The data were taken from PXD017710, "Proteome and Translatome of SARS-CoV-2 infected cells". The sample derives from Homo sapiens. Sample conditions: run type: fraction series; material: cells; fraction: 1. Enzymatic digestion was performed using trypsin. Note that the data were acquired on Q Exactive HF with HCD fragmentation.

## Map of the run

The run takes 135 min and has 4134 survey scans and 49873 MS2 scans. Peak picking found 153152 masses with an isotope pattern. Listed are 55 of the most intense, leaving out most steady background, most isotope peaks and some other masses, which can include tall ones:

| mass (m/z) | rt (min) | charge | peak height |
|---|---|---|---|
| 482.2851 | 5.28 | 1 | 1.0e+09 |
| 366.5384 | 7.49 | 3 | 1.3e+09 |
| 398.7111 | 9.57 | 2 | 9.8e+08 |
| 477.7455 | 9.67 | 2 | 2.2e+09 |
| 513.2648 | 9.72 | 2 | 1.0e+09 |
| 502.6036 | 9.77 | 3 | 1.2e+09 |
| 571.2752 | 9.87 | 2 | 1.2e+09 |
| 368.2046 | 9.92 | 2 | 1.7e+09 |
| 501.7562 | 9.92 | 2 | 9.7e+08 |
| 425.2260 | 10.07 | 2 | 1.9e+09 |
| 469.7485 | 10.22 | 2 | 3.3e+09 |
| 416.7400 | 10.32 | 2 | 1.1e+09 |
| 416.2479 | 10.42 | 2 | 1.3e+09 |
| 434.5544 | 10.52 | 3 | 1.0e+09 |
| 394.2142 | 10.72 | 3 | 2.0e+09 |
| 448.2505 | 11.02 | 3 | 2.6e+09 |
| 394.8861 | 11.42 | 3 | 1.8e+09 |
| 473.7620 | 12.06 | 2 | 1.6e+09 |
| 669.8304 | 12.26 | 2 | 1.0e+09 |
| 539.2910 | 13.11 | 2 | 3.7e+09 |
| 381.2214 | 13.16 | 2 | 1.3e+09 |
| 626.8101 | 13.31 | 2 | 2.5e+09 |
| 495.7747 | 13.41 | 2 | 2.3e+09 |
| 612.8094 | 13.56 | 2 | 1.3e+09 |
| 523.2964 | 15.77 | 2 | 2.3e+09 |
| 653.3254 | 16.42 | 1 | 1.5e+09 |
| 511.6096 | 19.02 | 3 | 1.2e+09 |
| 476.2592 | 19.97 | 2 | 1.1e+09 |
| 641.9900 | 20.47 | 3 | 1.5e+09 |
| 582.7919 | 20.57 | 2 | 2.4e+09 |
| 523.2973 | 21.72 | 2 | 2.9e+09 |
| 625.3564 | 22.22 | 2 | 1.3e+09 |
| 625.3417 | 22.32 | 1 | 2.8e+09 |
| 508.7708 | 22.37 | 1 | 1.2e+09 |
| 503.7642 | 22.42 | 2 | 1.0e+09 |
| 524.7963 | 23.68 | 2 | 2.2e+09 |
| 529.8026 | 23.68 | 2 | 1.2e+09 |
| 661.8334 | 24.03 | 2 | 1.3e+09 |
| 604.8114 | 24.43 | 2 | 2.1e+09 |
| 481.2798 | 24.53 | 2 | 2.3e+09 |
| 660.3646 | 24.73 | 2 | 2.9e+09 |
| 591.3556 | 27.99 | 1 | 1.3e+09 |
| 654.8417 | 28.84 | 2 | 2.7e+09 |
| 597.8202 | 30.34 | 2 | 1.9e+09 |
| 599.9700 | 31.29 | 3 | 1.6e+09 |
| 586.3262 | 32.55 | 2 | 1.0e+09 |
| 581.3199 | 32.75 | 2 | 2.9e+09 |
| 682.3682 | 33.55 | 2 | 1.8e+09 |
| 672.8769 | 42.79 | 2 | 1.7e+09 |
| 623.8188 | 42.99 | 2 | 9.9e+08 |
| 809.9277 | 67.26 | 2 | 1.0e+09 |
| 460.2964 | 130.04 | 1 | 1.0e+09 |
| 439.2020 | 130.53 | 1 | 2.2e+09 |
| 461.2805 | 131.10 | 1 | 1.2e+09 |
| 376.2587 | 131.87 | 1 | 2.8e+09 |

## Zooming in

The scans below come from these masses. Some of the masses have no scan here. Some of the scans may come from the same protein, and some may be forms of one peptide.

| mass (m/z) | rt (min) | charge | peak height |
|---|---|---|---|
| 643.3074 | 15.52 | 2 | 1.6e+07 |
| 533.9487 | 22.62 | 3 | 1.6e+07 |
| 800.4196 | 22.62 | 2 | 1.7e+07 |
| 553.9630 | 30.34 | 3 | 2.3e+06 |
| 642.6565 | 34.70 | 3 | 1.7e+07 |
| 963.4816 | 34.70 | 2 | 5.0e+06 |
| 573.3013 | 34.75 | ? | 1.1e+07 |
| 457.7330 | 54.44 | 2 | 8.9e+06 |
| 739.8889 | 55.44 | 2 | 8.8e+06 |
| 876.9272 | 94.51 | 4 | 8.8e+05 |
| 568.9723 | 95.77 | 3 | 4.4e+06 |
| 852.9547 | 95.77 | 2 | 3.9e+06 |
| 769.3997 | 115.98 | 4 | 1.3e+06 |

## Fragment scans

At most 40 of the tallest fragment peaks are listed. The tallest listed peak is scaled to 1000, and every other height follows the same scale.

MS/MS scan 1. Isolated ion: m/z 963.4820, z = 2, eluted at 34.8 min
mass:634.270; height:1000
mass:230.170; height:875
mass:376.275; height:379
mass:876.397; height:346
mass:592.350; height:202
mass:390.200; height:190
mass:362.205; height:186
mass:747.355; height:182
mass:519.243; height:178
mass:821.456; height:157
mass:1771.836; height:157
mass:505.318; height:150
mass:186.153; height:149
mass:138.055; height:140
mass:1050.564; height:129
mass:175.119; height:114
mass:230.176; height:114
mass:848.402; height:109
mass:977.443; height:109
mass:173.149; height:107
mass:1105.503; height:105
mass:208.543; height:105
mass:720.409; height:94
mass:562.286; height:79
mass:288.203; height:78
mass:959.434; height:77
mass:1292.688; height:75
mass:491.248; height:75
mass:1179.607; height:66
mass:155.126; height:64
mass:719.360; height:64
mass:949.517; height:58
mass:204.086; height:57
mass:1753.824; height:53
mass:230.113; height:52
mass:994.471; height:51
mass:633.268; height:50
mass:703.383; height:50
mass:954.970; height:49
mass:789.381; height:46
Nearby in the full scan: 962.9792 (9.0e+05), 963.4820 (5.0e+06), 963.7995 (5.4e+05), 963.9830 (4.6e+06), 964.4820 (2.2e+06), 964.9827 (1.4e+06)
Suggested sequence: [+229.1629]-C[+57.0215]EDLETQTQSEK[+229.1629] (0.99)
Protein: Podocalyxin (PODXL, O00592)
Assignments: int(TQ) at 230.11; tag ion at 230.17; a1+ at 362.21; y1+ at 376.28; b1+ at 390.20; a2+ at 491.25; y2+ at 505.32; b2+ at 519.24; y3+ at 592.35; b3+ at 634.27; y4-NH3+ at 703.38; a4+ at 719.36; y4+ at 720.41; b4+ at 747.36; y5+ at 821.46; a5+ at 848.40; b5+ at 876.40; y6+ at 949.52; precursor-NH3++ at 954.97; b6-H2O+ at 959.43; b6+ at 977.44; y7+ at 1050.56; b7+ at 1105.50; y8+ at 1179.61; y9+ at 1292.69

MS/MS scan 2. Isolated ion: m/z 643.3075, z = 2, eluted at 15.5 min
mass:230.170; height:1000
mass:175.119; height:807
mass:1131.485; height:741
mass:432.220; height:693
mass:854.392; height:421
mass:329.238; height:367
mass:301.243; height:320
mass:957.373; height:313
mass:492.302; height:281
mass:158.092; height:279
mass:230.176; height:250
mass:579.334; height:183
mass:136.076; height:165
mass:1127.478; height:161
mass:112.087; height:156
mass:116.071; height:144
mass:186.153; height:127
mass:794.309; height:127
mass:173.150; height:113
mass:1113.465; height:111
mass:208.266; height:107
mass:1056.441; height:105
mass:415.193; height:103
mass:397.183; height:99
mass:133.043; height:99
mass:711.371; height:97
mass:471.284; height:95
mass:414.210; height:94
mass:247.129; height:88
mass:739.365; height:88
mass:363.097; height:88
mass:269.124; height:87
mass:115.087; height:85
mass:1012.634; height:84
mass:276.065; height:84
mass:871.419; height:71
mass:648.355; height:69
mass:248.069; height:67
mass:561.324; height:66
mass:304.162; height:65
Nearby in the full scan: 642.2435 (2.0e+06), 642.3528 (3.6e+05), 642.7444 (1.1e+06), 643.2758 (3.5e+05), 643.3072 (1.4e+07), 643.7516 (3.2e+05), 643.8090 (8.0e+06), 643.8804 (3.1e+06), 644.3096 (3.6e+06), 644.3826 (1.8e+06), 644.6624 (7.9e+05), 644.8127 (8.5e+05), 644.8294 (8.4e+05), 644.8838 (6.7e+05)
Suggested sequence: [+229.1629]-VYSC[+57.0215]DQER (0.99)
Protein: SPARC-related modular calcium-binding protein 1 (SMOC1, Q9H4F8)
Assignments: immonium R-NH3 at 112.09; immonium C(cam) at 133.04; immonium Y at 136.08; y1-NH3+ at 158.09; y1+ at 175.12; tag ion at 230.17; int(SC[+57.0215]) at 248.07; int(C[+57.0215]D) at 276.07; a1+ at 301.24; y2+ at 304.16; b1+ at 329.24; int(SC[+57.0215]D) at 363.10; y3-H2O+ at 414.21; y3-NH3+ at 415.19; y3+ at 432.22; b2+ at 492.30; b3-H2O+ at 561.32; b3+ at 579.33; a4+ at 711.37; b4+ at 739.37; y6+ at 794.31; b5+ at 854.39; y7+ at 957.37

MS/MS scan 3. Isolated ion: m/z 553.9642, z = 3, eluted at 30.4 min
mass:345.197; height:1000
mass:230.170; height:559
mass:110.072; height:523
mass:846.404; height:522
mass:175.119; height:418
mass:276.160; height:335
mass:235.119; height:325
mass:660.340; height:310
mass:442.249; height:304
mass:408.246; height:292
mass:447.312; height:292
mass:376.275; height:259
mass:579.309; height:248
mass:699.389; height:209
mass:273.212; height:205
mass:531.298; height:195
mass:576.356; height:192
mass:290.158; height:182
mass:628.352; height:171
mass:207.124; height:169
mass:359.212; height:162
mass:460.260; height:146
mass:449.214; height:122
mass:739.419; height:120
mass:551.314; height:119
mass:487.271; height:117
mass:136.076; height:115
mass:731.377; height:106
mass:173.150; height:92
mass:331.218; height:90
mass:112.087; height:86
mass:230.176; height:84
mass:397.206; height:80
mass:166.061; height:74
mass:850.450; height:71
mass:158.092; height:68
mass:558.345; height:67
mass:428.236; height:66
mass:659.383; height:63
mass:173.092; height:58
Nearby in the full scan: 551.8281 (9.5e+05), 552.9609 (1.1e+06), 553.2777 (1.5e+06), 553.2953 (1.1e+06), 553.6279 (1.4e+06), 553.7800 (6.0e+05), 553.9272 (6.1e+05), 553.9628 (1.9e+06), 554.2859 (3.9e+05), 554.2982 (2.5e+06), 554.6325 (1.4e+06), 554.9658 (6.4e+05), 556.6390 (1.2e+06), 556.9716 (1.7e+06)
Suggested sequence: [+229.1629]-DPHVDQYEAK[+229.1629] (0.99)
Protein: EH domain-binding protein 1-like protein 1 (EHBP1L1, Q8N3D4)
Assignments: immonium H at 110.07; immonium Y at 136.08; int(PH-CO) at 207.12; tag ion at 230.17; int(PH) at 235.12; b3++ at 290.16; b1+ at 345.20; y1+ at 376.28; b5++ at 397.21; b2+ at 442.25; y2+ at 447.31; int(PHVD) at 449.21; a3+ at 551.31; y3-H2O+ at 558.35; y3+ at 576.36; b3+ at 579.31; y4+ at 739.42; y5-NH3+ at 850.45

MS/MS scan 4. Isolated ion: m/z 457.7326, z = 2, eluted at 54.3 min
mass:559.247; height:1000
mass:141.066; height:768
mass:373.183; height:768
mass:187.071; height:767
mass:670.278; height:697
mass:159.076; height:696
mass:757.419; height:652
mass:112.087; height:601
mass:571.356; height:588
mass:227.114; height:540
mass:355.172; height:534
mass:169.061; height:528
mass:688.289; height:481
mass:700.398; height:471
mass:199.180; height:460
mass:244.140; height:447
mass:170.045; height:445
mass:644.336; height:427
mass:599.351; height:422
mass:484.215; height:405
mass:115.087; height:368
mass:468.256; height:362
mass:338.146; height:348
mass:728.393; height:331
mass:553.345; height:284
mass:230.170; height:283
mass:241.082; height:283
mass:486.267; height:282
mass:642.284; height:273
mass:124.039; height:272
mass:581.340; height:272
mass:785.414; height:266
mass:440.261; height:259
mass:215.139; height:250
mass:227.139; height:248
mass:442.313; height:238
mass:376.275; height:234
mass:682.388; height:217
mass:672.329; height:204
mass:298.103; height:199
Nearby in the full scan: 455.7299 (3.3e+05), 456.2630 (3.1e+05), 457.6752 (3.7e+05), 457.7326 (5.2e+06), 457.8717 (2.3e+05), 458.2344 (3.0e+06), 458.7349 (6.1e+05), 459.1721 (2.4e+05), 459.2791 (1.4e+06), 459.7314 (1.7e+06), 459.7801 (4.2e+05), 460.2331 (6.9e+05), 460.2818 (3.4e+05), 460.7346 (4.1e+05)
Suggested sequence: [+42.0106]-SELPGDVR (0.35); else anything else (0.65)
Protein: Surfeit locus protein 2 (SURF2, Q15527), if the peptide is right
Assignments: immonium R-NH3 at 112.09; b2-H2O+ at 241.08; y7+ at 785.41

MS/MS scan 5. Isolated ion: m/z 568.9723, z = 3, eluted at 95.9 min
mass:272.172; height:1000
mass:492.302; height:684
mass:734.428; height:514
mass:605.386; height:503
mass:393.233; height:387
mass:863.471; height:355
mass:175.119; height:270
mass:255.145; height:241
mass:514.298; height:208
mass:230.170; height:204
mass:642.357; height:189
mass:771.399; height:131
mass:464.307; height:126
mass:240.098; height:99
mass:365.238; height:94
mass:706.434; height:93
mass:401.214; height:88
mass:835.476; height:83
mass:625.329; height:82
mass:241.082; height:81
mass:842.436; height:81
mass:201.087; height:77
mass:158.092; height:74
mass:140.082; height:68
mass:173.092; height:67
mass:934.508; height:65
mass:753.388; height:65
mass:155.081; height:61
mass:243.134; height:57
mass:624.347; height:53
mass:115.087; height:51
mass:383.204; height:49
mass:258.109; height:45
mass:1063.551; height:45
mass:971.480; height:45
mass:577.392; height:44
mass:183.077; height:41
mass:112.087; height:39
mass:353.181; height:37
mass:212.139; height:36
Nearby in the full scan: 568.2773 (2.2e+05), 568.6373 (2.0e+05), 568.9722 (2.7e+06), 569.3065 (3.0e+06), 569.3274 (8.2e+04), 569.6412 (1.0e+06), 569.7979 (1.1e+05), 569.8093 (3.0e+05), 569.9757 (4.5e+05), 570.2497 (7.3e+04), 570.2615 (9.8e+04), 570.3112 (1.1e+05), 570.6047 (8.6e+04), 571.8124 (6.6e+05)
Suggested sequence: [+229.1629]-YVLEEAEQLEPR (0.99)
Protein: Pre-mRNA-splicing factor 38A (PRPF38A, Q8NAV1)
Assignments: immonium R-NH3 at 112.09; y1-NH3+ at 158.09; int(EA-CO) at 173.09; y1+ at 175.12; int(EA-H2O) at 183.08; int(EA) at 201.09; tag ion at 230.17; int(EQ-H2O) at 240.10; int(LE) at 243.13; y2-NH3+ at 255.15; int(EQ) at 258.11; y2+ at 272.17; a1+ at 365.24; y3-H2O+ at 383.20; b1+ at 393.23; y3+ at 401.21; a2+ at 464.31; b2+ at 492.30; y4+ at 514.30; a3+ at 577.39; b3+ at 605.39; y5-H2O+ at 624.35; y5-NH3+ at 625.33; y5+ at 642.36; a4+ at 706.43; b4+ at 734.43; y6-H2O+ at 753.39; y6+ at 771.40; a5+ at 835.48; y7+ at 842.44; b5+ at 863.47; b6+ at 934.51; y8+ at 971.48; b7+ at 1063.55

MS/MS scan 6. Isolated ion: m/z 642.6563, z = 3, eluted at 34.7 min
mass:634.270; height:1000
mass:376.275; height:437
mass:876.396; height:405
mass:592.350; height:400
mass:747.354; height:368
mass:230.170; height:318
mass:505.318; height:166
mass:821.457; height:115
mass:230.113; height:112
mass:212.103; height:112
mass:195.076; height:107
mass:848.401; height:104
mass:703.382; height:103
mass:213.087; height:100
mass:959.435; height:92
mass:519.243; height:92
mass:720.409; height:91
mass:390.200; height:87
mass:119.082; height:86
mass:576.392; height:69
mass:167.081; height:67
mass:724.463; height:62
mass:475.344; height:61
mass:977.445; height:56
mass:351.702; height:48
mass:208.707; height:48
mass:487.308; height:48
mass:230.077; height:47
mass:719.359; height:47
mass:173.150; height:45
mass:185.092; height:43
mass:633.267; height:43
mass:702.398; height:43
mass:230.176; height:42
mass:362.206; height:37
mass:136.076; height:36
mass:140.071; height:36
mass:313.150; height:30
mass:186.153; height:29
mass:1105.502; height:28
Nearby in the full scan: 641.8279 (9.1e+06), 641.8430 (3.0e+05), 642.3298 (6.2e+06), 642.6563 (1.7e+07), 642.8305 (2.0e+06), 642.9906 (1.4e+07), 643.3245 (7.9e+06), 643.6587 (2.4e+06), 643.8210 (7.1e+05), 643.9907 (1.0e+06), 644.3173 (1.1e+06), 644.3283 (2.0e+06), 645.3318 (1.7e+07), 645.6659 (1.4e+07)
Same neutral mass as scan 1, at another charge and at about the same time. Recurring here: scan 1's b5+, b6+, b7+, y1+, y2+, y3+, y4+ and y5+.
Suggested sequence: [+229.1629]-C[+57.0215]EDLETQTQSEK[+229.1629] (0.99)
Protein: Podocalyxin (PODXL, O00592)
Assignments: int(TQ-H2O) at 212.10; int(TQ) at 230.11; tag ion at 230.17; y4-H2O++ at 351.70; a1+ at 362.21; y1+ at 376.28; b1+ at 390.20; y2-H2O+ at 487.31; y2+ at 505.32; b2+ at 519.24; y3+ at 592.35; b3+ at 634.27; y4-H2O+ at 702.40; y4-NH3+ at 703.38; a4+ at 719.36; y4+ at 720.41; b4+ at 747.35; y5+ at 821.46; a5+ at 848.40; b5+ at 876.40; b6-H2O+ at 959.44; b6+ at 977.45; b7+ at 1105.50

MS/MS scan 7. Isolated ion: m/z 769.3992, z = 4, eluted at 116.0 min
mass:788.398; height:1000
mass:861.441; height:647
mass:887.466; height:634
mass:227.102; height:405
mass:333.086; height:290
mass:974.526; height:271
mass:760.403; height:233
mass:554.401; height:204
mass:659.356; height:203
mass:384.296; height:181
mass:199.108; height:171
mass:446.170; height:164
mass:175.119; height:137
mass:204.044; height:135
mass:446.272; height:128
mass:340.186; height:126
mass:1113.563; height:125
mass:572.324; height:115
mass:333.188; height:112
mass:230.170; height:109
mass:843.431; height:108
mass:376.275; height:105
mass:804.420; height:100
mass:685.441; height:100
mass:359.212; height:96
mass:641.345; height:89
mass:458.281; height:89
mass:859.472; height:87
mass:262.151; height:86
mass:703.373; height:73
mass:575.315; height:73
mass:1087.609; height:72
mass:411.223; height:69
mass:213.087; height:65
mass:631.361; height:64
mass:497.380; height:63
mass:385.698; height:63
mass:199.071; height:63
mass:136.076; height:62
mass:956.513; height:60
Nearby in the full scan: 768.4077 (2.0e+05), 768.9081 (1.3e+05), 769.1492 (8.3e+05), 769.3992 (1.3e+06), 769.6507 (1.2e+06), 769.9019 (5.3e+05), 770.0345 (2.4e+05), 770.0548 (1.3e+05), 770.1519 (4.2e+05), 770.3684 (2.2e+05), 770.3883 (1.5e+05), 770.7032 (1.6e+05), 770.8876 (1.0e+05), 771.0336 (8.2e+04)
Suggested sequence: [+229.1629]-EVGGSEVPEIATGTAETEILGTQEIASR at M+1 (0.99)
Protein: EH domain-binding protein 1-like protein 1 (EHBP1L1, Q8N3D4)
Assignments: y1+ at 175.12; int(PE-CO) at 199.11; int(PE) at 227.10; tag ion at 230.17; y2+ at 262.15; y3+ at 333.19; int(PEI) at 340.19; b1+ at 359.21; int(PEIA) at 411.22; y4+ at 446.27; b2+ at 458.28; b4+ at 572.32; y5+ at 575.32; a5+ at 631.36; b5-H2O+ at 641.35; b5+ at 659.36; y6+ at 703.37; a6+ at 760.40; b6+ at 788.40; y7+ at 804.42; y8-H2O+ at 843.43; a7+ at 859.47; y8+ at 861.44; b7+ at 887.47; y9-H2O+ at 956.51; y9+ at 974.53; y10+ at 1087.61; b9+ at 1113.56

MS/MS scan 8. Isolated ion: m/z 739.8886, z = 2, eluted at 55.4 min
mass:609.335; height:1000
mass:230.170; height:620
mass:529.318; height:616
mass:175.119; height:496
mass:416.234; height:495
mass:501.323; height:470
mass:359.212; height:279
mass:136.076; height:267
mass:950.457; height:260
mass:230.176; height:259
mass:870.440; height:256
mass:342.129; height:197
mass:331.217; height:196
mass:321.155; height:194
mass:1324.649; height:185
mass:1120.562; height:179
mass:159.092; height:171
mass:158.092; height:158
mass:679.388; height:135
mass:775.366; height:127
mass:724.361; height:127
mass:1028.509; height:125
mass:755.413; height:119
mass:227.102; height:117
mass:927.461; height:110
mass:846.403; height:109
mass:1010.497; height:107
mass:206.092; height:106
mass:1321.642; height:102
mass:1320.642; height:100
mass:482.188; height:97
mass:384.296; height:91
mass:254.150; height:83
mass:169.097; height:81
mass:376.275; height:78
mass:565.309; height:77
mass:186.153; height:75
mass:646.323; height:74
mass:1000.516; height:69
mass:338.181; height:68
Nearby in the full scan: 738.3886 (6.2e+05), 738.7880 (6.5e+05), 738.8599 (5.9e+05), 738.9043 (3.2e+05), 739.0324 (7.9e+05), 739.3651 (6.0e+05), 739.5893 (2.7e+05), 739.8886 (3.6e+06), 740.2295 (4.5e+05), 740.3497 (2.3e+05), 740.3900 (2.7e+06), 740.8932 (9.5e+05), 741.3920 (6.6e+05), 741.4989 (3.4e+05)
Suggested sequence: [+229.1629]-EGLPEDGTLYR (0.99)
Protein: General transcription factor 3C polypeptide 2 (GTF3C2, Q8WUA4)
Assignments: immonium Y at 136.08; y1-NH3+ at 158.09; y1+ at 175.12; int(PE) at 227.10; tag ion at 230.17; y2-NH3+ at 321.16; a1+ at 331.22; y2+ at 338.18; int(PED) at 342.13; b1+ at 359.21; b2+ at 416.23; a3+ at 501.32; b3+ at 529.32; y5+ at 609.34; y6+ at 724.36; b5+ at 755.41; b6+ at 870.44; b7+ at 927.46; y8+ at 950.46; a8+ at 1000.52; b8-H2O+ at 1010.50; b8+ at 1028.51; y10+ at 1120.56

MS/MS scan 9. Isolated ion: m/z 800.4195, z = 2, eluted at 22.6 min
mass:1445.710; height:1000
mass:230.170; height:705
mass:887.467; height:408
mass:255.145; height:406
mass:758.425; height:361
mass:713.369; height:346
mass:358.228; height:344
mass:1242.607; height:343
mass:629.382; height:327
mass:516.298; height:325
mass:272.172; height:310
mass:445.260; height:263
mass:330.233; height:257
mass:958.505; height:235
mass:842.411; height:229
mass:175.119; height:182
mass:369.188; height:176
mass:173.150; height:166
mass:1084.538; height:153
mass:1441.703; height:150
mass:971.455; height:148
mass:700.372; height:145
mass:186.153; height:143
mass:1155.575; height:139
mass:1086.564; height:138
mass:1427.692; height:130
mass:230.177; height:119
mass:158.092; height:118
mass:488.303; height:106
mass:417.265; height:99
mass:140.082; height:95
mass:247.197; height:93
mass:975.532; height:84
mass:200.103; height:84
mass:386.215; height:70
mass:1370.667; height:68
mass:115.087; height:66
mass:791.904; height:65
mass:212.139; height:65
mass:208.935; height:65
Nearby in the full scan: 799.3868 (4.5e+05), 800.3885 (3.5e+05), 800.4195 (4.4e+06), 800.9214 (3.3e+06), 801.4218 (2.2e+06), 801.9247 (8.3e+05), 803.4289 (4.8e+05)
Suggested sequence: [+229.1629]-QSALEEAQQNPR (0.99)
Protein: SPARC-related modular calcium-binding protein 1 (SMOC1, Q9H4F8)
Assignments: y1-NH3+ at 158.09; y1+ at 175.12; int(AQ) at 200.10; tag ion at 230.17; y2-NH3+ at 255.15; y2+ at 272.17; a1+ at 330.23; b1+ at 358.23; y3-NH3+ at 369.19; y3+ at 386.22; a2+ at 417.27; b2+ at 445.26; a3+ at 488.30; b3+ at 516.30; b4+ at 629.38; y6+ at 713.37; b5+ at 758.43; precursor-NH3++ at 791.90; y7+ at 842.41; b6+ at 887.47; b7+ at 958.51; y8+ at 971.46; y9+ at 1084.54; b8+ at 1086.56; y10+ at 1155.58; y11+ at 1242.61

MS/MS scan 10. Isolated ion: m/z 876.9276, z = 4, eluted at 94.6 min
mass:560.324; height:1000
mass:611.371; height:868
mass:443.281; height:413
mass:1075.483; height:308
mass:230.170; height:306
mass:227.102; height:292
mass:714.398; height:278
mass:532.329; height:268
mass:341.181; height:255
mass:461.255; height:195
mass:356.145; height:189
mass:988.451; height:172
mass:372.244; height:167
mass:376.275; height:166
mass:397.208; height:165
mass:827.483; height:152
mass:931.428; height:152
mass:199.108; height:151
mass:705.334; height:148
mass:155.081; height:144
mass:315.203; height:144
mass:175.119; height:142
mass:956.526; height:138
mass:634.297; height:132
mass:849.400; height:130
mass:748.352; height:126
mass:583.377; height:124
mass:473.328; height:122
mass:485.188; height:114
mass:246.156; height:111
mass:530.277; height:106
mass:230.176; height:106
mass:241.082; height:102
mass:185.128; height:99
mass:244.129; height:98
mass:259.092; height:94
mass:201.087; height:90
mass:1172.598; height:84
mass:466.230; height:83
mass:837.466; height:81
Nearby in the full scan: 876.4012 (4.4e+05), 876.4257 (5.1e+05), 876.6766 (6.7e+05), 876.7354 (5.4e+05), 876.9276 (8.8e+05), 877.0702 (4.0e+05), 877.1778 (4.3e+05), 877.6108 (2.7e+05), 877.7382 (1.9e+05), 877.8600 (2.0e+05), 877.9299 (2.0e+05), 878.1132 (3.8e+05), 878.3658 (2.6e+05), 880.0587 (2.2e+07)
Suggested sequence: [+229.1629]-SSGVPGLESEVAGAQETEVGGSGISGPEAGMAEAR at M+2 (0.90)
Protein: EH domain-binding protein 1-like protein 1 (EHBP1L1, Q8N3D4)
Assignments: y1+ at 175.12; tag ion at 230.17; int(SGV) at 244.13; y2+ at 246.16; int(SGVP) at 341.18; int(PGLE) at 397.21; b3+ at 461.26; a4+ at 532.33; b4+ at 560.32; y6+ at 634.30; y7+ at 705.33; b6+ at 714.40; b7+ at 827.48; y9+ at 931.43; b8+ at 956.53; y10+ at 988.45; y11+ at 1075.48; b10+ at 1172.60

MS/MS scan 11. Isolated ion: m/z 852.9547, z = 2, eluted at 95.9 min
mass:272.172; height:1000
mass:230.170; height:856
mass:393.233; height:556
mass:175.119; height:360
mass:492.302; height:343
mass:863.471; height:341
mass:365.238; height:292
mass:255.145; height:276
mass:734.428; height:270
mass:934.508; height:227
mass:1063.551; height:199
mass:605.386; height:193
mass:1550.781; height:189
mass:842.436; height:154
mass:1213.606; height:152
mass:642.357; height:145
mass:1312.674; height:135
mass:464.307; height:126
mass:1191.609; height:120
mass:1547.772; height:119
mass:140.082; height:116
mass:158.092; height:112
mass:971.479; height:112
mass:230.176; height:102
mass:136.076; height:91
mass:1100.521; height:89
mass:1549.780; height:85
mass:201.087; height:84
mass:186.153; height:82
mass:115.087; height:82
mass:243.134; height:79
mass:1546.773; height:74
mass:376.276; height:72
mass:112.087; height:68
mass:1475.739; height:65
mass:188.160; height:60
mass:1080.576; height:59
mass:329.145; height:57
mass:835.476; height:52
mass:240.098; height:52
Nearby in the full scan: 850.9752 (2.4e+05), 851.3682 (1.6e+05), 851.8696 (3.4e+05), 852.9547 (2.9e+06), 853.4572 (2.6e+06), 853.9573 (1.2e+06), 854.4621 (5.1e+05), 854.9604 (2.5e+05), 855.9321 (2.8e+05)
Same neutral mass as scan 5, in a different charge state and at about the same time. Recurring here: scan 5's b5+, b6+, b7+, y1+, y2+, y5+, y7+ and y8+.
Suggested sequence: [+229.1629]-YVLEEAEQLEPR (0.99)
Protein: Pre-mRNA-splicing factor 38A (PRPF38A, Q8NAV1)
Assignments: immonium R-NH3 at 112.09; immonium Y at 136.08; y1-NH3+ at 158.09; y1+ at 175.12; int(EA) at 201.09; tag ion at 230.17; int(LE) at 243.13; y2-NH3+ at 255.15; y2+ at 272.17; int(AEQ) at 329.15; a1+ at 365.24; b1+ at 393.23; a2+ at 464.31; b2+ at 492.30; b3+ at 605.39; y5+ at 642.36; b4+ at 734.43; a5+ at 835.48; y7+ at 842.44; b5+ at 863.47; b6+ at 934.51; y8+ at 971.48; b7+ at 1063.55; y9+ at 1100.52; b8+ at 1191.61; y10+ at 1213.61; y11+ at 1312.67

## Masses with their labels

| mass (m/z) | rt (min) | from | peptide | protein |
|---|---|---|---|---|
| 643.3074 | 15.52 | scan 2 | [+229.1629]-VYSC[+57.0215]DQER | SMOC1 |
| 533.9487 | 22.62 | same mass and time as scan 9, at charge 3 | [+229.1629]-QSALEEAQQNPR | SMOC1 |
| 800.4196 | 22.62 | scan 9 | [+229.1629]-QSALEEAQQNPR | SMOC1 |
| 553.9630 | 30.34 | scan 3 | [+229.1629]-DPHVDQYEAK[+229.1629] | EHBP1L1 |
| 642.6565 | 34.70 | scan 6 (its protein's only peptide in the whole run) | [+229.1629]-C[+57.0215]EDLETQTQSEK[+229.1629] | PODXL (rests on one peptide) |
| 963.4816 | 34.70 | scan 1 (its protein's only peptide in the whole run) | [+229.1629]-C[+57.0215]EDLETQTQSEK[+229.1629] | PODXL (rests on one peptide) |
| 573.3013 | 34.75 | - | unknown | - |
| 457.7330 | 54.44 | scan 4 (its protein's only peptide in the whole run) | [+42.0106]-SELPGDVR (only a guess) | SURF2, if the peptide is right (rests on one peptide) |
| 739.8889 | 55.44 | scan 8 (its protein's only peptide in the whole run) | [+229.1629]-EGLPEDGTLYR | GTF3C2 (rests on one peptide) |
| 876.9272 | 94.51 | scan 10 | [+229.1629]-SSGVPGLESEVAGAQETEVGGSGISGPEAGMAEAR at M+2 | EHBP1L1 |
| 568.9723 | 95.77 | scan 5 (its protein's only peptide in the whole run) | [+229.1629]-YVLEEAEQLEPR | PRPF38A (rests on one peptide) |
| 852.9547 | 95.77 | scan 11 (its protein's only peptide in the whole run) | [+229.1629]-YVLEEAEQLEPR | PRPF38A (rests on one peptide) |
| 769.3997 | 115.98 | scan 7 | [+229.1629]-EVGGSEVPEIATGTAETEILGTQEIASR at M+1 | EHBP1L1 |

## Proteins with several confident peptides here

- Scans 2 and 9: 2 peptides of SPARC-related modular calcium-binding protein 1 (SMOC1, Q9H4F8). These scans cover residues 224-243 of its 434 residues.
- Scans 3, 7 and 10: 3 peptides of EH domain-binding protein 1-like protein 1 (EHBP1L1, Q8N3D4). These scans cover residues 87-96 and 800-862 of its 1523 residues.